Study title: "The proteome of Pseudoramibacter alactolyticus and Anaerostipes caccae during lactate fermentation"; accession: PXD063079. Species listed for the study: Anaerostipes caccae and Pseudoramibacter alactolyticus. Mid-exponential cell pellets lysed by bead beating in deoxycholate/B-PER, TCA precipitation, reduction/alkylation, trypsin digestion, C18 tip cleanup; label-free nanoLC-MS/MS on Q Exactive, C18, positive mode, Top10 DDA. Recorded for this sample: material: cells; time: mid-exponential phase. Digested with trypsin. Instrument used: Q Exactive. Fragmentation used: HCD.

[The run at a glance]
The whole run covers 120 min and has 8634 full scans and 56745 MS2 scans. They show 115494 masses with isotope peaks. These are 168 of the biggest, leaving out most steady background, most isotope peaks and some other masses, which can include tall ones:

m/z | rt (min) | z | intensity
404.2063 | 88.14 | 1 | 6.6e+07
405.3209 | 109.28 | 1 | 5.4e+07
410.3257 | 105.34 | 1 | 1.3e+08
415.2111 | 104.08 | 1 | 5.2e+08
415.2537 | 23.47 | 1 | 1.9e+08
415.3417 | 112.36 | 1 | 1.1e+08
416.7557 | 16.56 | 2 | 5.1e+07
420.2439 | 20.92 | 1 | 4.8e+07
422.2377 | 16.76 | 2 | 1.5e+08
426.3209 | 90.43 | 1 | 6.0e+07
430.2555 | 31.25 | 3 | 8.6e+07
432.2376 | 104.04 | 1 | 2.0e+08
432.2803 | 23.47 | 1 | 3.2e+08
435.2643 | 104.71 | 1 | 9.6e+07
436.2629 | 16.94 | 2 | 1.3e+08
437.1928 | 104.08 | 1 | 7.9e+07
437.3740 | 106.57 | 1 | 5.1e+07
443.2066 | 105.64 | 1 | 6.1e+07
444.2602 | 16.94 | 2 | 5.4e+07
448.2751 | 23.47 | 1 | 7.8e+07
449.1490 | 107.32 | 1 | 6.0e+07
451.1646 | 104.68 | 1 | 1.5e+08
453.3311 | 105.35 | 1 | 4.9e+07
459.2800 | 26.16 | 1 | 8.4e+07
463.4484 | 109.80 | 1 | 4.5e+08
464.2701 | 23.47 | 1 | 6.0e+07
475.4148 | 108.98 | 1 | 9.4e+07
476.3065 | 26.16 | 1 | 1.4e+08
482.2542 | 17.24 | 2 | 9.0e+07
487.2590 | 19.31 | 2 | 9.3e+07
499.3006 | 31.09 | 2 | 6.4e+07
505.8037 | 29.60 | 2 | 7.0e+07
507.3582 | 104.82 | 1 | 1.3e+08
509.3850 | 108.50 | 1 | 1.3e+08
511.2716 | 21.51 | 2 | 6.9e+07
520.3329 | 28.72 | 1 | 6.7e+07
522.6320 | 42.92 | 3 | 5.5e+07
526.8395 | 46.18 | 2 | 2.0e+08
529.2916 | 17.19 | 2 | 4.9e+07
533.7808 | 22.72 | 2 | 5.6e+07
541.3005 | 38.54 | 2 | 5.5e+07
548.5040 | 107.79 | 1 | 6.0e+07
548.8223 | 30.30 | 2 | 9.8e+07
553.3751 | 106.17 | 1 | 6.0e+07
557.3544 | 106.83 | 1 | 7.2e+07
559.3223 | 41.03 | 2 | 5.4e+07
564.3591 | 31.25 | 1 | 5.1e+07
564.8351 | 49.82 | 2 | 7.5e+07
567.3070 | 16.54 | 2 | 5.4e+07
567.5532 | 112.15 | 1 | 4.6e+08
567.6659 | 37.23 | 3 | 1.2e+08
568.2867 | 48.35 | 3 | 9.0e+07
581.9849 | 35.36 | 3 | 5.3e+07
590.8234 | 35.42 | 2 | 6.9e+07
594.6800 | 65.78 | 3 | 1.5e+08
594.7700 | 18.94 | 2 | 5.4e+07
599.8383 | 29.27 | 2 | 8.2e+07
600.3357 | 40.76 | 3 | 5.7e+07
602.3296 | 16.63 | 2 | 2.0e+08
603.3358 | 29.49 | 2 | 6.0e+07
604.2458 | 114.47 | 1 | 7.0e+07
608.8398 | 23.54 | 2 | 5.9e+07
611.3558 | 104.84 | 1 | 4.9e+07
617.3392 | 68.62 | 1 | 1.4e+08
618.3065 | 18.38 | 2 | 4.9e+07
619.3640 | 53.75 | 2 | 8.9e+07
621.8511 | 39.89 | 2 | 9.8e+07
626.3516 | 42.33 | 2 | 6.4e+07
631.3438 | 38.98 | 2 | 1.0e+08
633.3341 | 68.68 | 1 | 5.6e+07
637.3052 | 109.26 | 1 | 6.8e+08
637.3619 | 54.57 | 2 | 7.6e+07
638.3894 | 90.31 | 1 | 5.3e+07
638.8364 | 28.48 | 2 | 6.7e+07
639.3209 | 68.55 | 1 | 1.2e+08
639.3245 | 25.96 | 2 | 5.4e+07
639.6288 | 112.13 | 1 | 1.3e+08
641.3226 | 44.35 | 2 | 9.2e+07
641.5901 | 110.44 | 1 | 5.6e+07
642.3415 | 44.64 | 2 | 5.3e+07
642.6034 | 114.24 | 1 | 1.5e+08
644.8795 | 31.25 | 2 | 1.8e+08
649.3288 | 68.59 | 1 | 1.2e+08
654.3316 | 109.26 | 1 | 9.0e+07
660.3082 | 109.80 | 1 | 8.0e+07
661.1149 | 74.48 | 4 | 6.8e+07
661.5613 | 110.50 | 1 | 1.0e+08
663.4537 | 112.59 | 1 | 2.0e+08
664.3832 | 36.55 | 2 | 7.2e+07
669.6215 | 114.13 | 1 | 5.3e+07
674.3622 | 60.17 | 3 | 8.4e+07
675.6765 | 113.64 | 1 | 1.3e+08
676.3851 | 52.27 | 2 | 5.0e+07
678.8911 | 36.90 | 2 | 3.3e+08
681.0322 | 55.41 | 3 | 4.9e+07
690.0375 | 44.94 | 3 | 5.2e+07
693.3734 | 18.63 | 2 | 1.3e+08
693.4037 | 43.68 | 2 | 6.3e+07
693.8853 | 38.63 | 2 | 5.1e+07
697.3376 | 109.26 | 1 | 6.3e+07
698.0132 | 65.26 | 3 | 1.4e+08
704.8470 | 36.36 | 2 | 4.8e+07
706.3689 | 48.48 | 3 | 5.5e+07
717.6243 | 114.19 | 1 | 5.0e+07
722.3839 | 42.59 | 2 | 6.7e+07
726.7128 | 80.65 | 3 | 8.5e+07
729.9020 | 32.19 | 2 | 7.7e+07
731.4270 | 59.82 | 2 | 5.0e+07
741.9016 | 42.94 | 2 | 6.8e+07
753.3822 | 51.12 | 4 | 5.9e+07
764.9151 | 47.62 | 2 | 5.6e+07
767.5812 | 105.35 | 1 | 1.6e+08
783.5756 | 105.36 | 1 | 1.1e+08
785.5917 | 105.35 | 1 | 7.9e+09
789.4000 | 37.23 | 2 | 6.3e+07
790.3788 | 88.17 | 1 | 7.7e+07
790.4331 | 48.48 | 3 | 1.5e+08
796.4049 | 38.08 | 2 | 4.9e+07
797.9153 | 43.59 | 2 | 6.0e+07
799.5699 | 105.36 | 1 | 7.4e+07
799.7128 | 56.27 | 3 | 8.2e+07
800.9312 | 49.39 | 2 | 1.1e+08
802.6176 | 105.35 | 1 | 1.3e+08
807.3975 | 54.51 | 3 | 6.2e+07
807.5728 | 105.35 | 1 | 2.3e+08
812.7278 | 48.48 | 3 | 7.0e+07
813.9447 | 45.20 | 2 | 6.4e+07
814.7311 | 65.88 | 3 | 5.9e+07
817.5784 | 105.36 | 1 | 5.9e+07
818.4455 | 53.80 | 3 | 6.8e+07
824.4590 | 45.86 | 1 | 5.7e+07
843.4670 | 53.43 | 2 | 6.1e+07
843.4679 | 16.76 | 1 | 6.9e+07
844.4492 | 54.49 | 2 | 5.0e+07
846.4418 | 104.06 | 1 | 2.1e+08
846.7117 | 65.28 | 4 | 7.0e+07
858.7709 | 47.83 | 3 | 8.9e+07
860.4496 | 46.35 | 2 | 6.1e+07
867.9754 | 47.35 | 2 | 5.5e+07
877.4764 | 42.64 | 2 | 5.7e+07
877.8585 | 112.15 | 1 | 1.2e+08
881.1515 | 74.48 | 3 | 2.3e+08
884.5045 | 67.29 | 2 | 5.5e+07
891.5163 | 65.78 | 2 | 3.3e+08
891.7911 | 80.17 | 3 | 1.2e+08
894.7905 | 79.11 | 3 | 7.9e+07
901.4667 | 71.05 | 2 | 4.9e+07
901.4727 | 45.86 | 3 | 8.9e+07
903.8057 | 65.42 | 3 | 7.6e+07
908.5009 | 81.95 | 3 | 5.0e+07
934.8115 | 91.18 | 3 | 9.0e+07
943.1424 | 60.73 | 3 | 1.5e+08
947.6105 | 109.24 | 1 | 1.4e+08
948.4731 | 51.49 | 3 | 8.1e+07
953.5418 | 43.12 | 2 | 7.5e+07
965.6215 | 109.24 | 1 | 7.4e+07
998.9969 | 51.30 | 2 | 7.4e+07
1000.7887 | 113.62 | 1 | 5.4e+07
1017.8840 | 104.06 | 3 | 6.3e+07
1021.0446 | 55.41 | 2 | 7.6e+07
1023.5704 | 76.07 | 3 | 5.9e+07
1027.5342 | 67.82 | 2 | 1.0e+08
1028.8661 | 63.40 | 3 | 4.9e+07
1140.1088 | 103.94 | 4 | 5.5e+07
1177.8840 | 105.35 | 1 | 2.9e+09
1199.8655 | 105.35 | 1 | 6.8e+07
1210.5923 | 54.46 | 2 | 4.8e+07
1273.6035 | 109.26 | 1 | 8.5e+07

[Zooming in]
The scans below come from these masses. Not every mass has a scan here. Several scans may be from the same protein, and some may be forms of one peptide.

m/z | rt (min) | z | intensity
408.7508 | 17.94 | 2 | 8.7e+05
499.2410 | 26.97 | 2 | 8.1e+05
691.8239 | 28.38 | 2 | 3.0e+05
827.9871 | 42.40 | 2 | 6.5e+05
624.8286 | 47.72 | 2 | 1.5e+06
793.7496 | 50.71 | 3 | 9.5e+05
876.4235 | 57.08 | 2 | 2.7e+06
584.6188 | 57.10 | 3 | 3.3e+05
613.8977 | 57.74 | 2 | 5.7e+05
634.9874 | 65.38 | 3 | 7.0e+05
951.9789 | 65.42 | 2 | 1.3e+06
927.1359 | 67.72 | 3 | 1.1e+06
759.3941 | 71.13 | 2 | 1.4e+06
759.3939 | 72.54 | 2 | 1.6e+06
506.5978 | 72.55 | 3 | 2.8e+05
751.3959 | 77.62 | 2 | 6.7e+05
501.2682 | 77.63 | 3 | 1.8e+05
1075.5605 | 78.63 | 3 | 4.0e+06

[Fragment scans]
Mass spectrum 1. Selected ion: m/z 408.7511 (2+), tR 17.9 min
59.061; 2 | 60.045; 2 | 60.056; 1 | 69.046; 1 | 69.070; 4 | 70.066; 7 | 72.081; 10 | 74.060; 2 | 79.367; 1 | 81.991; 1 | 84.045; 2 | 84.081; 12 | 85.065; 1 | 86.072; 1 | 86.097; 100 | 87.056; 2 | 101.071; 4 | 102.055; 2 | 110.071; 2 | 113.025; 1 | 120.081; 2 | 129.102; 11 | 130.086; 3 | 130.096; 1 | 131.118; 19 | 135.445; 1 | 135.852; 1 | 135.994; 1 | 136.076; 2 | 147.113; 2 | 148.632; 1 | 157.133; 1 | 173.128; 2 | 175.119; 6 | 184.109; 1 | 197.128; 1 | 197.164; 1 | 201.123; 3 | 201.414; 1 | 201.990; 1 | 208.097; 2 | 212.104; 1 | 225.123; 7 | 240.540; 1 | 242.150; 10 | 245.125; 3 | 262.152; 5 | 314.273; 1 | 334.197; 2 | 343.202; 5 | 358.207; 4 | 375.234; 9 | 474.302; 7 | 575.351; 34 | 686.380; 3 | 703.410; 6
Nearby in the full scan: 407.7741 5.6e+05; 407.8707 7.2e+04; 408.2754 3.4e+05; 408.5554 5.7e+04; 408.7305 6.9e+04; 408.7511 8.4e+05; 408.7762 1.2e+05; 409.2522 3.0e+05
Candidates: {"IQTVISR": "99%"}
Peak labels:
| m/z | ion |
|---|---|
| 175.12 | y1+ |
| 262.15 | y2+ |
| 375.23 | y3+ |
| 474.30 | y4+ |
| 575.35 | y5+ |
| 703.41 | y6+ |
| 242.15 | b2+ |
| 343.20 | b3+ |
| 245.13 | y2-NH3+ |
| 358.21 | y3-NH3+ |
| 686.38 | y6-NH3+ |
| 225.12 | b2-NH3+ |
| 173.13 | internal-TV-CO |
| 201.12 | internal-TV |
| 60.05 | immonium S |
| 72.08 | immonium V |
| 74.06 | immonium T |
| 84.05 | immonium Q-NH3 |
| 86.10 | immonium L/I |
| 101.07 | immonium Q |

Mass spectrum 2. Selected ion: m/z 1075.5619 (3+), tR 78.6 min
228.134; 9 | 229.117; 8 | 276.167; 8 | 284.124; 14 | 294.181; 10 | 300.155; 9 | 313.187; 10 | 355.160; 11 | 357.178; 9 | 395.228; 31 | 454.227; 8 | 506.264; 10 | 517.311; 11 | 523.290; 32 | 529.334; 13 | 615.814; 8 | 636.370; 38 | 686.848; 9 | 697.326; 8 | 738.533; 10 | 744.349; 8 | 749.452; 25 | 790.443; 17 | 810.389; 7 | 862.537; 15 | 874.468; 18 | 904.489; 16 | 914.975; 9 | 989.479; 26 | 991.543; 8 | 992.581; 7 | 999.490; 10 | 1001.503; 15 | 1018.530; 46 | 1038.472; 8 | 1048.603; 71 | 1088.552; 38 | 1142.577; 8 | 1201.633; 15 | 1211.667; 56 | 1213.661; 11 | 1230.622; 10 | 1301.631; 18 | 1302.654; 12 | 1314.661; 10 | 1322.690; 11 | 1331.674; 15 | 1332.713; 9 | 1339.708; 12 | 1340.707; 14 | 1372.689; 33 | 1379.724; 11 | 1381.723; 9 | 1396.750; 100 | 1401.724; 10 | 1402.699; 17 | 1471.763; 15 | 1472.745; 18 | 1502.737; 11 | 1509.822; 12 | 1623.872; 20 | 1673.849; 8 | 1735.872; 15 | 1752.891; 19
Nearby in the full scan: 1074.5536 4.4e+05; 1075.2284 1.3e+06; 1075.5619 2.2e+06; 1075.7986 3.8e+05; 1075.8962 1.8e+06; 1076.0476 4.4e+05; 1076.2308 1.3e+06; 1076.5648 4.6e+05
Candidates: {"KTSVINFNNPDAAVENLGQYGELLLQTFK picked at isotope +1": "99%"}
Peak labels:
| m/z | ion |
|---|---|
| 294.18 | y2+ |
| 395.23 | y3+ |
| 523.29 | y4+ |
| 636.37 | y5+ |
| 749.45 | y6+ |
| 862.54 | y7+ |
| 1048.60 | y9+ |
| 1211.67 | y10+ |
| 1339.71 | y11+ |
| 1396.75 | y12+ |
| 1509.82 | y13+ |
| 1623.87 | y14+ |
| 1752.89 | y15+ |
| 529.33 | b5+ |
| 790.44 | b7+ |
| 904.49 | b8+ |
| 1018.53 | b9+ |
| 1230.62 | b11+ |
| 615.81 | b11++ |
| 1301.63 | b12+ |
| 1372.69 | b13+ |
| 686.85 | b13++ |
| 1471.76 | b14+ |
| 1088.55 | b20++ |
| 506.26 | y4-NH3+ |
| 1322.69 | y11-NH3+ |
| 1379.72 | y12-NH3+ |
| 1735.87 | y15-NH3+ |
| 300.16 | b3-NH3+ |
| 313.19 | b6-H2O++ |
| 1001.50 | b9-NH3+ |
| 228.13 | internal-IN |
| 229.12 | internal-VE |
| 284.12 | internal-PDA |
| 355.16 | internal-PDAA |
| 357.18 | internal-ENL |
| 454.23 | internal-PDAAV |
| 1340.71 | y11+ isotope |

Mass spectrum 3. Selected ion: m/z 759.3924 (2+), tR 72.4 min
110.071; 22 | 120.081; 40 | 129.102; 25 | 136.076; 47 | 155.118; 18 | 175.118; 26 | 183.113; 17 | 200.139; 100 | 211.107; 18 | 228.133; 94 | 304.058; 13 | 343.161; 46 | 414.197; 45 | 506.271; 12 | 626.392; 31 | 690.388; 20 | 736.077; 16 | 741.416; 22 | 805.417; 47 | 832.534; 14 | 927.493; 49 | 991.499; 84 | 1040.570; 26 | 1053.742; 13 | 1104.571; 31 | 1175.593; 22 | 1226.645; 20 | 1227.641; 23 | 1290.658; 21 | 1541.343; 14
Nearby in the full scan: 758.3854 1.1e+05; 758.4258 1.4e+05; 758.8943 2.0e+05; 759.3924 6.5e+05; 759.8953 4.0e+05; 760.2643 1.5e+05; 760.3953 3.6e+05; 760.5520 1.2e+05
Candidates: {"NLDALWDALM[+15.9949]AIR": "99%"}
Peak labels:
| m/z | ion |
|---|---|
| 175.12 | y1+ |
| 506.27 | y4+ |
| 690.39 | y6+ |
| 805.42 | y7+ |
| 991.50 | y8+ |
| 1104.57 | y9+ |
| 1290.66 | y11+ |
| 228.13 | b2+ |
| 343.16 | b3+ |
| 414.20 | b4+ |
| 626.39 | y6-CH4SO+ |
| 1226.65 | y11-CH4SO+ |
| 211.11 | b2-NH3+ |
| 200.14 | a2+ |
| 1227.64 | y11-CH4SO+ isotope |

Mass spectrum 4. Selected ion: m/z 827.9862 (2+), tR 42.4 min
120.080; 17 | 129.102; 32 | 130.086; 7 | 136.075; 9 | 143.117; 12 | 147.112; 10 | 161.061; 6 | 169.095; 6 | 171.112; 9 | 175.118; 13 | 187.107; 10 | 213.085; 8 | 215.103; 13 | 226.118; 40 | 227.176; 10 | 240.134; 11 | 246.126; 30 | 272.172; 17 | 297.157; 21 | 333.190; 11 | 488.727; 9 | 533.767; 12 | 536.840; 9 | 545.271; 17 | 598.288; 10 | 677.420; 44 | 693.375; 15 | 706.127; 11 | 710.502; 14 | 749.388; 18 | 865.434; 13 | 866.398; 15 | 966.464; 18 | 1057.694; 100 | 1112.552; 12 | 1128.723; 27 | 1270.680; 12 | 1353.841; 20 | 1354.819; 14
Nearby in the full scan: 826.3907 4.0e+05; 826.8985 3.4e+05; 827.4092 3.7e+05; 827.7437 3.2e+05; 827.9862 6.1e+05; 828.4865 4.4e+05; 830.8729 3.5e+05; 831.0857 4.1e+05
Candidates: {"DVSPQAPIHIVIIPR": "99%"}
Peak labels:
| m/z | ion |
|---|---|
| 175.12 | y1+ |
| 272.17 | y2+ |
| 710.50 | y6+ |
| 1057.69 | y9+ |
| 1128.72 | y10+ |
| 1353.84 | y12+ |
| 677.42 | y12++ |
| 215.10 | b2+ |
| 598.29 | b6+ |
| 187.11 | a2+ |
| 297.16 | internal-PQA |

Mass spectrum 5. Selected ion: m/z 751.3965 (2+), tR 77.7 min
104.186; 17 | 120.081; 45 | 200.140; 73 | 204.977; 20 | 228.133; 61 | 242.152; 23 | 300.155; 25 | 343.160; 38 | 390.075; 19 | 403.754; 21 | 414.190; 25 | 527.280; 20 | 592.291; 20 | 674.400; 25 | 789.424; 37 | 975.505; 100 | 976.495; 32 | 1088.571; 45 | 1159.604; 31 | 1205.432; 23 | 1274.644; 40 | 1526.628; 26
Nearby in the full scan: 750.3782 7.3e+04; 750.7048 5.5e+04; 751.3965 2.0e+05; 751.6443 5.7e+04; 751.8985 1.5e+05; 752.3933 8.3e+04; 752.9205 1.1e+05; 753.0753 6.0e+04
Relative to scan 3, this peptide measures about 15.99 Da lighter. Recurring here: that scan's b2+ and b3+. Moved by the same mass: scan 3's y6+ to 674.40, y7+ to 789.42, y8+ to 975.51, y11+ to 1274.64.
Candidates: {"NLDALWDALMAIR": "99%"}
Peak labels:
| m/z | ion |
|---|---|
| 674.40 | y6+ |
| 789.42 | y7+ |
| 975.51 | y8+ |
| 1274.64 | y11+ |
| 228.13 | b2+ |
| 343.16 | b3+ |
| 527.28 | b5+ |
| 200.14 | a2+ |
| 300.16 | internal-LDA |

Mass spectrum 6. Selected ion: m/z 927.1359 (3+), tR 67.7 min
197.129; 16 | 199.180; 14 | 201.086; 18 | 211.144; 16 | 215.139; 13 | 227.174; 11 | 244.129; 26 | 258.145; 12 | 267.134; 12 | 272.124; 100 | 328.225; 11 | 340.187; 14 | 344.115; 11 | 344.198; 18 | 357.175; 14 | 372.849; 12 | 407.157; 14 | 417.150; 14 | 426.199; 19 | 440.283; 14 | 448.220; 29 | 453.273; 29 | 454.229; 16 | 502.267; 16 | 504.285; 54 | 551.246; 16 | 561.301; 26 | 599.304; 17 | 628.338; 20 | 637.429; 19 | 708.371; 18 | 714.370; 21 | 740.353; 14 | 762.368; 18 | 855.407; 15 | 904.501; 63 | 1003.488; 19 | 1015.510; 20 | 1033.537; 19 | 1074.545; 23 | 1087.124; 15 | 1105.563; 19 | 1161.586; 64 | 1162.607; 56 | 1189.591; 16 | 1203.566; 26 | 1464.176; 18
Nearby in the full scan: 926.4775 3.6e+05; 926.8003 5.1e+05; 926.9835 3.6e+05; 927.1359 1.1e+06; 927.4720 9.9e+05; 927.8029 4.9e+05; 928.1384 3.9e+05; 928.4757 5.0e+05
Candidates: {"LIENEYLQAEISDVGAEPVFLWDK picked at isotope +1": "90%"}
Peak labels:
| m/z | ion |
|---|---|
| 448.22 | y3+ |
| 561.30 | y4+ |
| 708.37 | y5+ |
| 904.50 | y7+ |
| 1033.54 | y8+ |
| 1161.59 | y10+ |
| 227.17 | b2+ |
| 599.30 | b5+ |
| 762.37 | b6+ |
| 1074.55 | b9+ |
| 244.13 | y2-H2O+ |
| 1015.51 | y8-H2O+ |
| 199.18 | a2+ |
| 328.23 | a3+ |
| 272.12 | internal-DVG |
| 344.20 | internal-PVF |
| 357.18 | internal-IEN |
| 407.16 | internal-NEY |

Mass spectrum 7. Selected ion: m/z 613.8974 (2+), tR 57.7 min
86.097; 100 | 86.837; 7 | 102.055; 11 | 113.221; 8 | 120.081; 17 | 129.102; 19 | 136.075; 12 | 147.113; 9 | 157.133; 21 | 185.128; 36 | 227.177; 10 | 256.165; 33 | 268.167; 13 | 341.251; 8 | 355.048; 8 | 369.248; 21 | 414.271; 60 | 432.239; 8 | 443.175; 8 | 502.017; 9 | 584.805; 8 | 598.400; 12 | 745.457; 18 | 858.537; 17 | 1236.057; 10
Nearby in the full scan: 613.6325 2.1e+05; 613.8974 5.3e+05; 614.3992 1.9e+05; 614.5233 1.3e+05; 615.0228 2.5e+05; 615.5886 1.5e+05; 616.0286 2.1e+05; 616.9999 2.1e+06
Candidates: {"LAALLFAIPAVK": "99%"}
Peak labels:
| m/z | ion |
|---|---|
| 147.11 | y1+ |
| 414.27 | y4+ |
| 598.40 | y6+ |
| 745.46 | y7+ |
| 858.54 | y8+ |
| 185.13 | b2+ |
| 256.17 | b3+ |
| 369.25 | b4+ |
| 129.10 | y1-H2O+ |
| 157.13 | a2+ |
| 341.25 | a4+ |
| 268.17 | internal-PAV |
| 86.10 | immonium L/I |
| 120.08 | immonium F |

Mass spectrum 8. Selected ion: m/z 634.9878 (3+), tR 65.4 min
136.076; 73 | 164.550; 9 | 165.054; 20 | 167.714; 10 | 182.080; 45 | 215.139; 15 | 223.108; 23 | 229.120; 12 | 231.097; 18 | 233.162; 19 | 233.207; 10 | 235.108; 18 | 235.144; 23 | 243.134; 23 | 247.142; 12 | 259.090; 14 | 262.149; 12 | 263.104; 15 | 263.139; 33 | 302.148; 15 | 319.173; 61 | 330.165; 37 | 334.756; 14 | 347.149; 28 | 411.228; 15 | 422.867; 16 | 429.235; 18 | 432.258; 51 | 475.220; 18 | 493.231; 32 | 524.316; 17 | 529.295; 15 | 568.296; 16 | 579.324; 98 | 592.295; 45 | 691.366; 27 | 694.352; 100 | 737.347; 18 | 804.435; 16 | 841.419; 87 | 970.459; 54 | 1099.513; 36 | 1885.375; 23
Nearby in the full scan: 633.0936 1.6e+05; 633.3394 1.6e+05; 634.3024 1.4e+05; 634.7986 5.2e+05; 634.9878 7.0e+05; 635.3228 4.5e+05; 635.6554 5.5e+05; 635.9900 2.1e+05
Candidates: {"YVTEVVLEEFDFIGSR": "99%"}
Peak labels:
| m/z | ion |
|---|---|
| 262.15 | y2+ |
| 319.17 | y3+ |
| 432.26 | y4+ |
| 579.32 | y5+ |
| 694.35 | y6+ |
| 841.42 | y7+ |
| 970.46 | y8+ |
| 1099.51 | y9+ |
| 263.14 | b2+ |
| 493.23 | b4+ |
| 592.30 | b5+ |
| 691.37 | b6+ |
| 804.44 | b7+ |
| 302.15 | y3-NH3+ |
| 475.22 | b4-H2O+ |
| 235.14 | a2+ |
| 215.14 | internal-LE-CO |
| 229.12 | internal-EV |
| 231.10 | internal-TE |
| 235.11 | internal-FD-CO |
| 243.13 | internal-LE |
| 263.10 | internal-FD |
| 330.17 | internal-VTE |
| 429.24 | internal-VTEV |
| 136.08 | immonium Y |

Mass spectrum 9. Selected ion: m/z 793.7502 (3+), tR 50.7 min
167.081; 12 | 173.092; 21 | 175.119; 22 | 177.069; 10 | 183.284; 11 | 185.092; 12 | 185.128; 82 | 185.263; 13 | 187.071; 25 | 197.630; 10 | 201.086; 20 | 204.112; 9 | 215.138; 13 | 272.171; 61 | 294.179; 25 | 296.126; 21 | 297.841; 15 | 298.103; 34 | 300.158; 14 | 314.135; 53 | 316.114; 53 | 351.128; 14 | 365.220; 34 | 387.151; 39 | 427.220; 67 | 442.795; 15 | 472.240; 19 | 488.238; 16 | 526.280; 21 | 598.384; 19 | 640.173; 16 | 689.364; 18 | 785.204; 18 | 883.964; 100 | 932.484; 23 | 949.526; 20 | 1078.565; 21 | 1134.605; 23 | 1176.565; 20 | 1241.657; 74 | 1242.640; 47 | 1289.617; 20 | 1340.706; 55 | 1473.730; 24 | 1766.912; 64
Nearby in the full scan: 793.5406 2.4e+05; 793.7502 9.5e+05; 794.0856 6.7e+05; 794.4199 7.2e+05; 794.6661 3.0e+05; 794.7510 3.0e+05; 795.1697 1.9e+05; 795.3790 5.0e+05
Candidates: {"IAEGEIPSEIVYEDKDIIAFK": "90%"}
Peak labels:
| m/z | ion |
|---|---|
| 294.18 | y2+ |
| 365.22 | y3+ |
| 949.53 | y8+ |
| 1078.57 | y9+ |
| 1241.66 | y10+ |
| 1340.71 | y11+ |
| 1766.91 | y15+ |
| 883.96 | y15++ |
| 689.36 | y18+++ |
| 185.13 | b2+ |
| 296.13 | internal-PSE-H2O |
| 298.10 | internal-EGE-H2O |
| 314.14 | internal-PSE |
| 316.11 | internal-EGE |
| 387.15 | internal-AEGE |
| 427.22 | internal-EIPS |
| 472.24 | internal-DKDI |

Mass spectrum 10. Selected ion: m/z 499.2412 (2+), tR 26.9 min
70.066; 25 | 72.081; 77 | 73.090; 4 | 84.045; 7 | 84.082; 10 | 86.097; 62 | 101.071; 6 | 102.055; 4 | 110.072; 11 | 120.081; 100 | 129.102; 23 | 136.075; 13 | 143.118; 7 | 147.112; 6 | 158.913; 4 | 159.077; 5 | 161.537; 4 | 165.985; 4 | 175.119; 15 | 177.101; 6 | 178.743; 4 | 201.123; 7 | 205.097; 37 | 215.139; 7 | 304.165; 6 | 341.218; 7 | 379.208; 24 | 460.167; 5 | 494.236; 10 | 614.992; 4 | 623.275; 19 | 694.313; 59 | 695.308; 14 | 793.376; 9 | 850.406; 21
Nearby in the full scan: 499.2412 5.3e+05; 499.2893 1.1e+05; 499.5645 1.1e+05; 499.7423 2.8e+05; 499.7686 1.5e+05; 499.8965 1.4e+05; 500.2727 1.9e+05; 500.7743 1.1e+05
Candidates: {"FGVAEDGFR": "99%"}
Peak labels:
| m/z | ion |
|---|---|
| 175.12 | y1+ |
| 379.21 | y3+ |
| 494.24 | y4+ |
| 623.28 | y5+ |
| 694.31 | y6+ |
| 793.38 | y7+ |
| 850.41 | y8+ |
| 205.10 | b2+ |
| 304.17 | b3+ |
| 177.10 | a2+ |
| 72.08 | immonium V |
| 84.05 | immonium E-H2O |
| 102.06 | immonium E |
| 120.08 | immonium F |

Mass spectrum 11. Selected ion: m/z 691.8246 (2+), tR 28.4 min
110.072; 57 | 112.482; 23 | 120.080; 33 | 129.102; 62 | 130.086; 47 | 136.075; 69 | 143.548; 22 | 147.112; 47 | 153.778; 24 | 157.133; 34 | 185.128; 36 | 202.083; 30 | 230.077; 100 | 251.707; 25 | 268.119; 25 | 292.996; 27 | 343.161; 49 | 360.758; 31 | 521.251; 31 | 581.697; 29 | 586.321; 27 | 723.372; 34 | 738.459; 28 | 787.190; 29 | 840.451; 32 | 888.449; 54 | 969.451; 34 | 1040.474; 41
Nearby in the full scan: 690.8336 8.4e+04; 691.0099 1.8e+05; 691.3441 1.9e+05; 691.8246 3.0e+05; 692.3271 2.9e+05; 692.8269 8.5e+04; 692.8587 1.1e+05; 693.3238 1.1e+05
Candidates: {"NDLAMDHYYLK": "99%"}
Peak labels:
| m/z | ion |
|---|---|
| 147.11 | y1+ |
| 586.32 | y4+ |
| 723.37 | y5+ |
| 969.45 | y7+ |
| 1040.47 | y8+ |
| 230.08 | b2+ |
| 343.16 | b3+ |
| 129.10 | y1-H2O+ |
| 130.09 | y1-NH3+ |
| 202.08 | a2+ |
| 157.13 | internal-LA-CO |
| 185.13 | internal-LA |
| 110.07 | immonium H |
| 136.08 | immonium Y |

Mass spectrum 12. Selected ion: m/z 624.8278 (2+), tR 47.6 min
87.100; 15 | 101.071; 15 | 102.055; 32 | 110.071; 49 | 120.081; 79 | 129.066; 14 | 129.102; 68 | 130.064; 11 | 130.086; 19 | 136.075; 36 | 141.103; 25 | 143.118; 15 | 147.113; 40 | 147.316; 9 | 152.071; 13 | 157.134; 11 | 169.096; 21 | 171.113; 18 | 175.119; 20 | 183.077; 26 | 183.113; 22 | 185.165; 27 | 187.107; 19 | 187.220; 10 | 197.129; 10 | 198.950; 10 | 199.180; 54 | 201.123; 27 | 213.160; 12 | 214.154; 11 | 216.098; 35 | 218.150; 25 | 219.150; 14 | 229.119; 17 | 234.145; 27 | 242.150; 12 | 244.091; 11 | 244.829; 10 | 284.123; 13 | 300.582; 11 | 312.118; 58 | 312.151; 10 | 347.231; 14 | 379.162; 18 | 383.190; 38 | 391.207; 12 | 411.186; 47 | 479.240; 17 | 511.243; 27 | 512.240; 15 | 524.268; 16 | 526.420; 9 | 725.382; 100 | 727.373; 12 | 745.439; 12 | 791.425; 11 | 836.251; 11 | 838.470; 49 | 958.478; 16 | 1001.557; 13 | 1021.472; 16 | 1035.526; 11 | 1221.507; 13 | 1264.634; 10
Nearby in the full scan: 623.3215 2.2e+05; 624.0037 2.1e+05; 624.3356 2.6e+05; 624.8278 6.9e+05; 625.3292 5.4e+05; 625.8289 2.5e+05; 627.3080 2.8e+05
Candidates: {"[-17.0265]-QAEVISQYLSK": "99%"}
Peak labels:
| m/z | ion |
|---|---|
| 147.11 | y1+ |
| 234.15 | y2+ |
| 347.23 | y3+ |
| 725.38 | y6+ |
| 838.47 | y7+ |
| 183.08 | b2+ |
| 312.12 | b3+ |
| 411.19 | b4+ |
| 524.27 | b5+ |
| 129.10 | y1-H2O+ |
| 130.09 | y1-NH3+ |
| 284.12 | a3+ |
| 383.19 | a4+ |
| 379.16 | internal-SQY |
| 101.07 | immonium Q |
| 102.06 | immonium E |
| 136.08 | immonium Y |

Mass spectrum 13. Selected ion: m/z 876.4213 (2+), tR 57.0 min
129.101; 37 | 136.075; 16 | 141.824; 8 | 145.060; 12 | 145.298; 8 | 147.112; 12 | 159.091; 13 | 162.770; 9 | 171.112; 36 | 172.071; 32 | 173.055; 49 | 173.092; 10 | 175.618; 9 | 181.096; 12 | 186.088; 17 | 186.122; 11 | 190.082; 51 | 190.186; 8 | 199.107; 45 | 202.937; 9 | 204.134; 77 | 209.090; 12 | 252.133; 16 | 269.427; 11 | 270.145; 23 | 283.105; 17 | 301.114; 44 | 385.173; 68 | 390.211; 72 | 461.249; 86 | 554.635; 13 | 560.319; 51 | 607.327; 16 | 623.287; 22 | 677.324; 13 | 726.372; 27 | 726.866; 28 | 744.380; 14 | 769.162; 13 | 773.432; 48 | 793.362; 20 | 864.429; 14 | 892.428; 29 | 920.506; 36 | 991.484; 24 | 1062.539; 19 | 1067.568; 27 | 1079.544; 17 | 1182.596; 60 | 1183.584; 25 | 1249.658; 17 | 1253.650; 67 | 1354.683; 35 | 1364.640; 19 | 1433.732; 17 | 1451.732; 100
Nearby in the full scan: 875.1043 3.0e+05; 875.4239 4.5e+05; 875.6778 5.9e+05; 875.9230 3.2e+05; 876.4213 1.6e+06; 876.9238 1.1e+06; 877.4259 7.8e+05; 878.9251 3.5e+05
Candidates: {"DGQPTADFFNVVAWGK": "99%"}
Peak labels:
| m/z | ion |
|---|---|
| 147.11 | y1+ |
| 204.13 | y2+ |
| 390.21 | y3+ |
| 461.25 | y4+ |
| 560.32 | y5+ |
| 773.43 | y7+ |
| 920.51 | y8+ |
| 1067.57 | y9+ |
| 1182.60 | y10+ |
| 1253.65 | y11+ |
| 1354.68 | y12+ |
| 1451.73 | y13+ |
| 726.37 | y13++ |
| 173.06 | b2+ |
| 301.11 | b3+ |
| 129.10 | y1-H2O+ |
| 186.12 | y2-H2O+ |
| 1433.73 | y13-H2O+ |
| 283.11 | b3-H2O+ |
| 145.06 | a2+ |
| 171.11 | internal-VA |
| 173.09 | internal-TA |
| 181.10 | internal-PT-H2O |
| 186.09 | internal-GQ |
| 199.11 | internal-PT |
| 252.13 | internal-PTA-H2O |
| 270.15 | internal-PTA |
| 385.17 | internal-PTAD |
| 159.09 | immonium W |

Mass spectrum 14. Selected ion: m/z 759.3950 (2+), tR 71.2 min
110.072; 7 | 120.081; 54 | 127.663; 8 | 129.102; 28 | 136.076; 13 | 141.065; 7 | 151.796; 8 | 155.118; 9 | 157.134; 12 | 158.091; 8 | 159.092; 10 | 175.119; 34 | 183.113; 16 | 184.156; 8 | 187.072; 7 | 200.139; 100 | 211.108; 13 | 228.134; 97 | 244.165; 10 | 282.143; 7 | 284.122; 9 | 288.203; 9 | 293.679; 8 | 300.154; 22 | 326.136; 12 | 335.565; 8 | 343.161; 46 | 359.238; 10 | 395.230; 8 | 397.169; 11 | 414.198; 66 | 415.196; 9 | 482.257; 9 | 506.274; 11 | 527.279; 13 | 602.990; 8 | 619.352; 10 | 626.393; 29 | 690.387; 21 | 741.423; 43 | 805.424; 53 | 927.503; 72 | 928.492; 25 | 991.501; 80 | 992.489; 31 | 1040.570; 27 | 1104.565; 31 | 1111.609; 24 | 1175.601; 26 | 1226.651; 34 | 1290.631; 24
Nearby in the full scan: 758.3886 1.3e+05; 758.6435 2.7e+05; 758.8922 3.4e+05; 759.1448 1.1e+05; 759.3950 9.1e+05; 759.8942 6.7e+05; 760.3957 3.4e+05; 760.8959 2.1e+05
Same precursor as scan 3. Recurring here: scan 3's b4+, y1+, y4+, y6+, y7+, y8+, y9+ and y11+.
Candidates: {"NLDALWDALM[+15.9949]AIR": "99%"}
Peak labels:
| m/z | ion |
|---|---|
| 175.12 | y1+ |
| 288.20 | y2+ |
| 359.24 | y3+ |
| 506.27 | y4+ |
| 619.35 | y5+ |
| 690.39 | y6+ |
| 805.42 | y7+ |
| 991.50 | y8+ |
| 1104.57 | y9+ |
| 1175.60 | y10+ |
| 1290.63 | y11+ |
| 228.13 | b2+ |
| 343.16 | b3+ |
| 414.20 | b4+ |
| 527.28 | b5+ |
| 158.09 | y1-NH3+ |
| 626.39 | y6-CH4SO+ |
| 741.42 | y7-CH4SO+ |
| 927.50 | y8-CH4SO+ |
| 1226.65 | y11-CH4SO+ |
| 211.11 | b2-NH3+ |
| 326.14 | b3-NH3+ |
| 397.17 | b4-NH3+ |
| 200.14 | a2+ |
| 187.07 | internal-DA |
| 300.15 | internal-LDA |
| 415.20 | internal-LWD |
| 159.09 | immonium W |

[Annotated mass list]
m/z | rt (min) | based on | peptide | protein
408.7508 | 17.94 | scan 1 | IQTVISR | Histidine triad domain protein (E6MF88)
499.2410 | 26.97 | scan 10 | FGVAEDGFR | Histidine triad domain protein (E6MF88)
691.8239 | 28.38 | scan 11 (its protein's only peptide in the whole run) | NDLAMDHYYLK | Aldose 1-epimerase (E6MDL6) (rests on one peptide)
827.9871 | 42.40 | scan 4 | DVSPQAPIHIVIIPR | Histidine triad domain protein (E6MF88)
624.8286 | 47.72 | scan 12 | [-17.0265]-QAEVISQYLSK | Single-stranded DNA-binding protein (E6MIL0)
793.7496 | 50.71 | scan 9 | IAEGEIPSEIVYEDKDIIAFK | Histidine triad domain protein (E6MF88)
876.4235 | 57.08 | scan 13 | DGQPTADFFNVVAWGK | Single-stranded DNA-binding protein (E6MIL0)
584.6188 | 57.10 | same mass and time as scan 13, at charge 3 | DGQPTADFFNVVAWGK | Single-stranded DNA-binding protein (E6MIL0)
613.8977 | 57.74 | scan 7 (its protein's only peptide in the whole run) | LAALLFAIPAVK | aroC (rests on one peptide)
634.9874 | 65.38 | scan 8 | YVTEVVLEEFDFIGSR | Single-stranded DNA-binding protein (E6MIL0)
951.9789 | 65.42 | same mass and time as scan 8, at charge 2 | YVTEVVLEEFDFIGSR | Single-stranded DNA-binding protein (E6MIL0)
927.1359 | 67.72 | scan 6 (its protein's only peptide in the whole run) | LIENEYLQAEISDVGAEPVFLWDK picked at isotope +1 | Aldose 1-epimerase (E6MDL6) (rests on one peptide)
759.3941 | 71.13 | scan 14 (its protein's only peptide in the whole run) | NLDALWDALM[+15.9949]AIR | Barstar (Barnase inhibitor) (E6MI19) (rests on one peptide)
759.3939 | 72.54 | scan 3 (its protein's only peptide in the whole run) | NLDALWDALM[+15.9949]AIR | Barstar (Barnase inhibitor) (E6MI19) (rests on one peptide)
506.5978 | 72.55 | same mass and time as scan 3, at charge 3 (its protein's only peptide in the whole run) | NLDALWDALM[+15.9949]AIR | Barstar (Barnase inhibitor) (E6MI19) (rests on one peptide)
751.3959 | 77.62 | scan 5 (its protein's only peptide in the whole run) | NLDALWDALMAIR | Barstar (Barnase inhibitor) (E6MI19) (rests on one peptide)
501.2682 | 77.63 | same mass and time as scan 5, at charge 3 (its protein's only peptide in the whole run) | NLDALWDALMAIR | Barstar (Barnase inhibitor) (E6MI19) (rests on one peptide)
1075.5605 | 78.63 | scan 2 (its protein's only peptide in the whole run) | KTSVINFNNPDAAVENLGQYGELLLQTFK picked at isotope +1 | Barstar (Barnase inhibitor) (E6MI19) (rests on one peptide)

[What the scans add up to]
- Scans 1, 4, 9 and 10: 4 peptides of Histidine triad domain protein (HMP0721_0671, E6MF88). These scans cover residues 10-45, 64-70 and 75-83 of its 114 residues.
- Scans 2, 3, 5 and 14: 2 peptides of Barstar (Barnase inhibitor) (HMP0721_1724, E6MI19). These scans cover residues 34-75 of its 91 residues.
- Scans 6 and 11: 2 peptides of Aldose 1-epimerase (HMP0721_0098, E6MDL6). These scans cover residues 5-28 and 152-162 of its 293 residues.
- Scans 8, 12 and 13: 3 peptides of Single-stranded DNA-binding protein (HMP0721_1845, E6MIL0). These scans cover residues 39-65 and 89-104 of its 147 residues.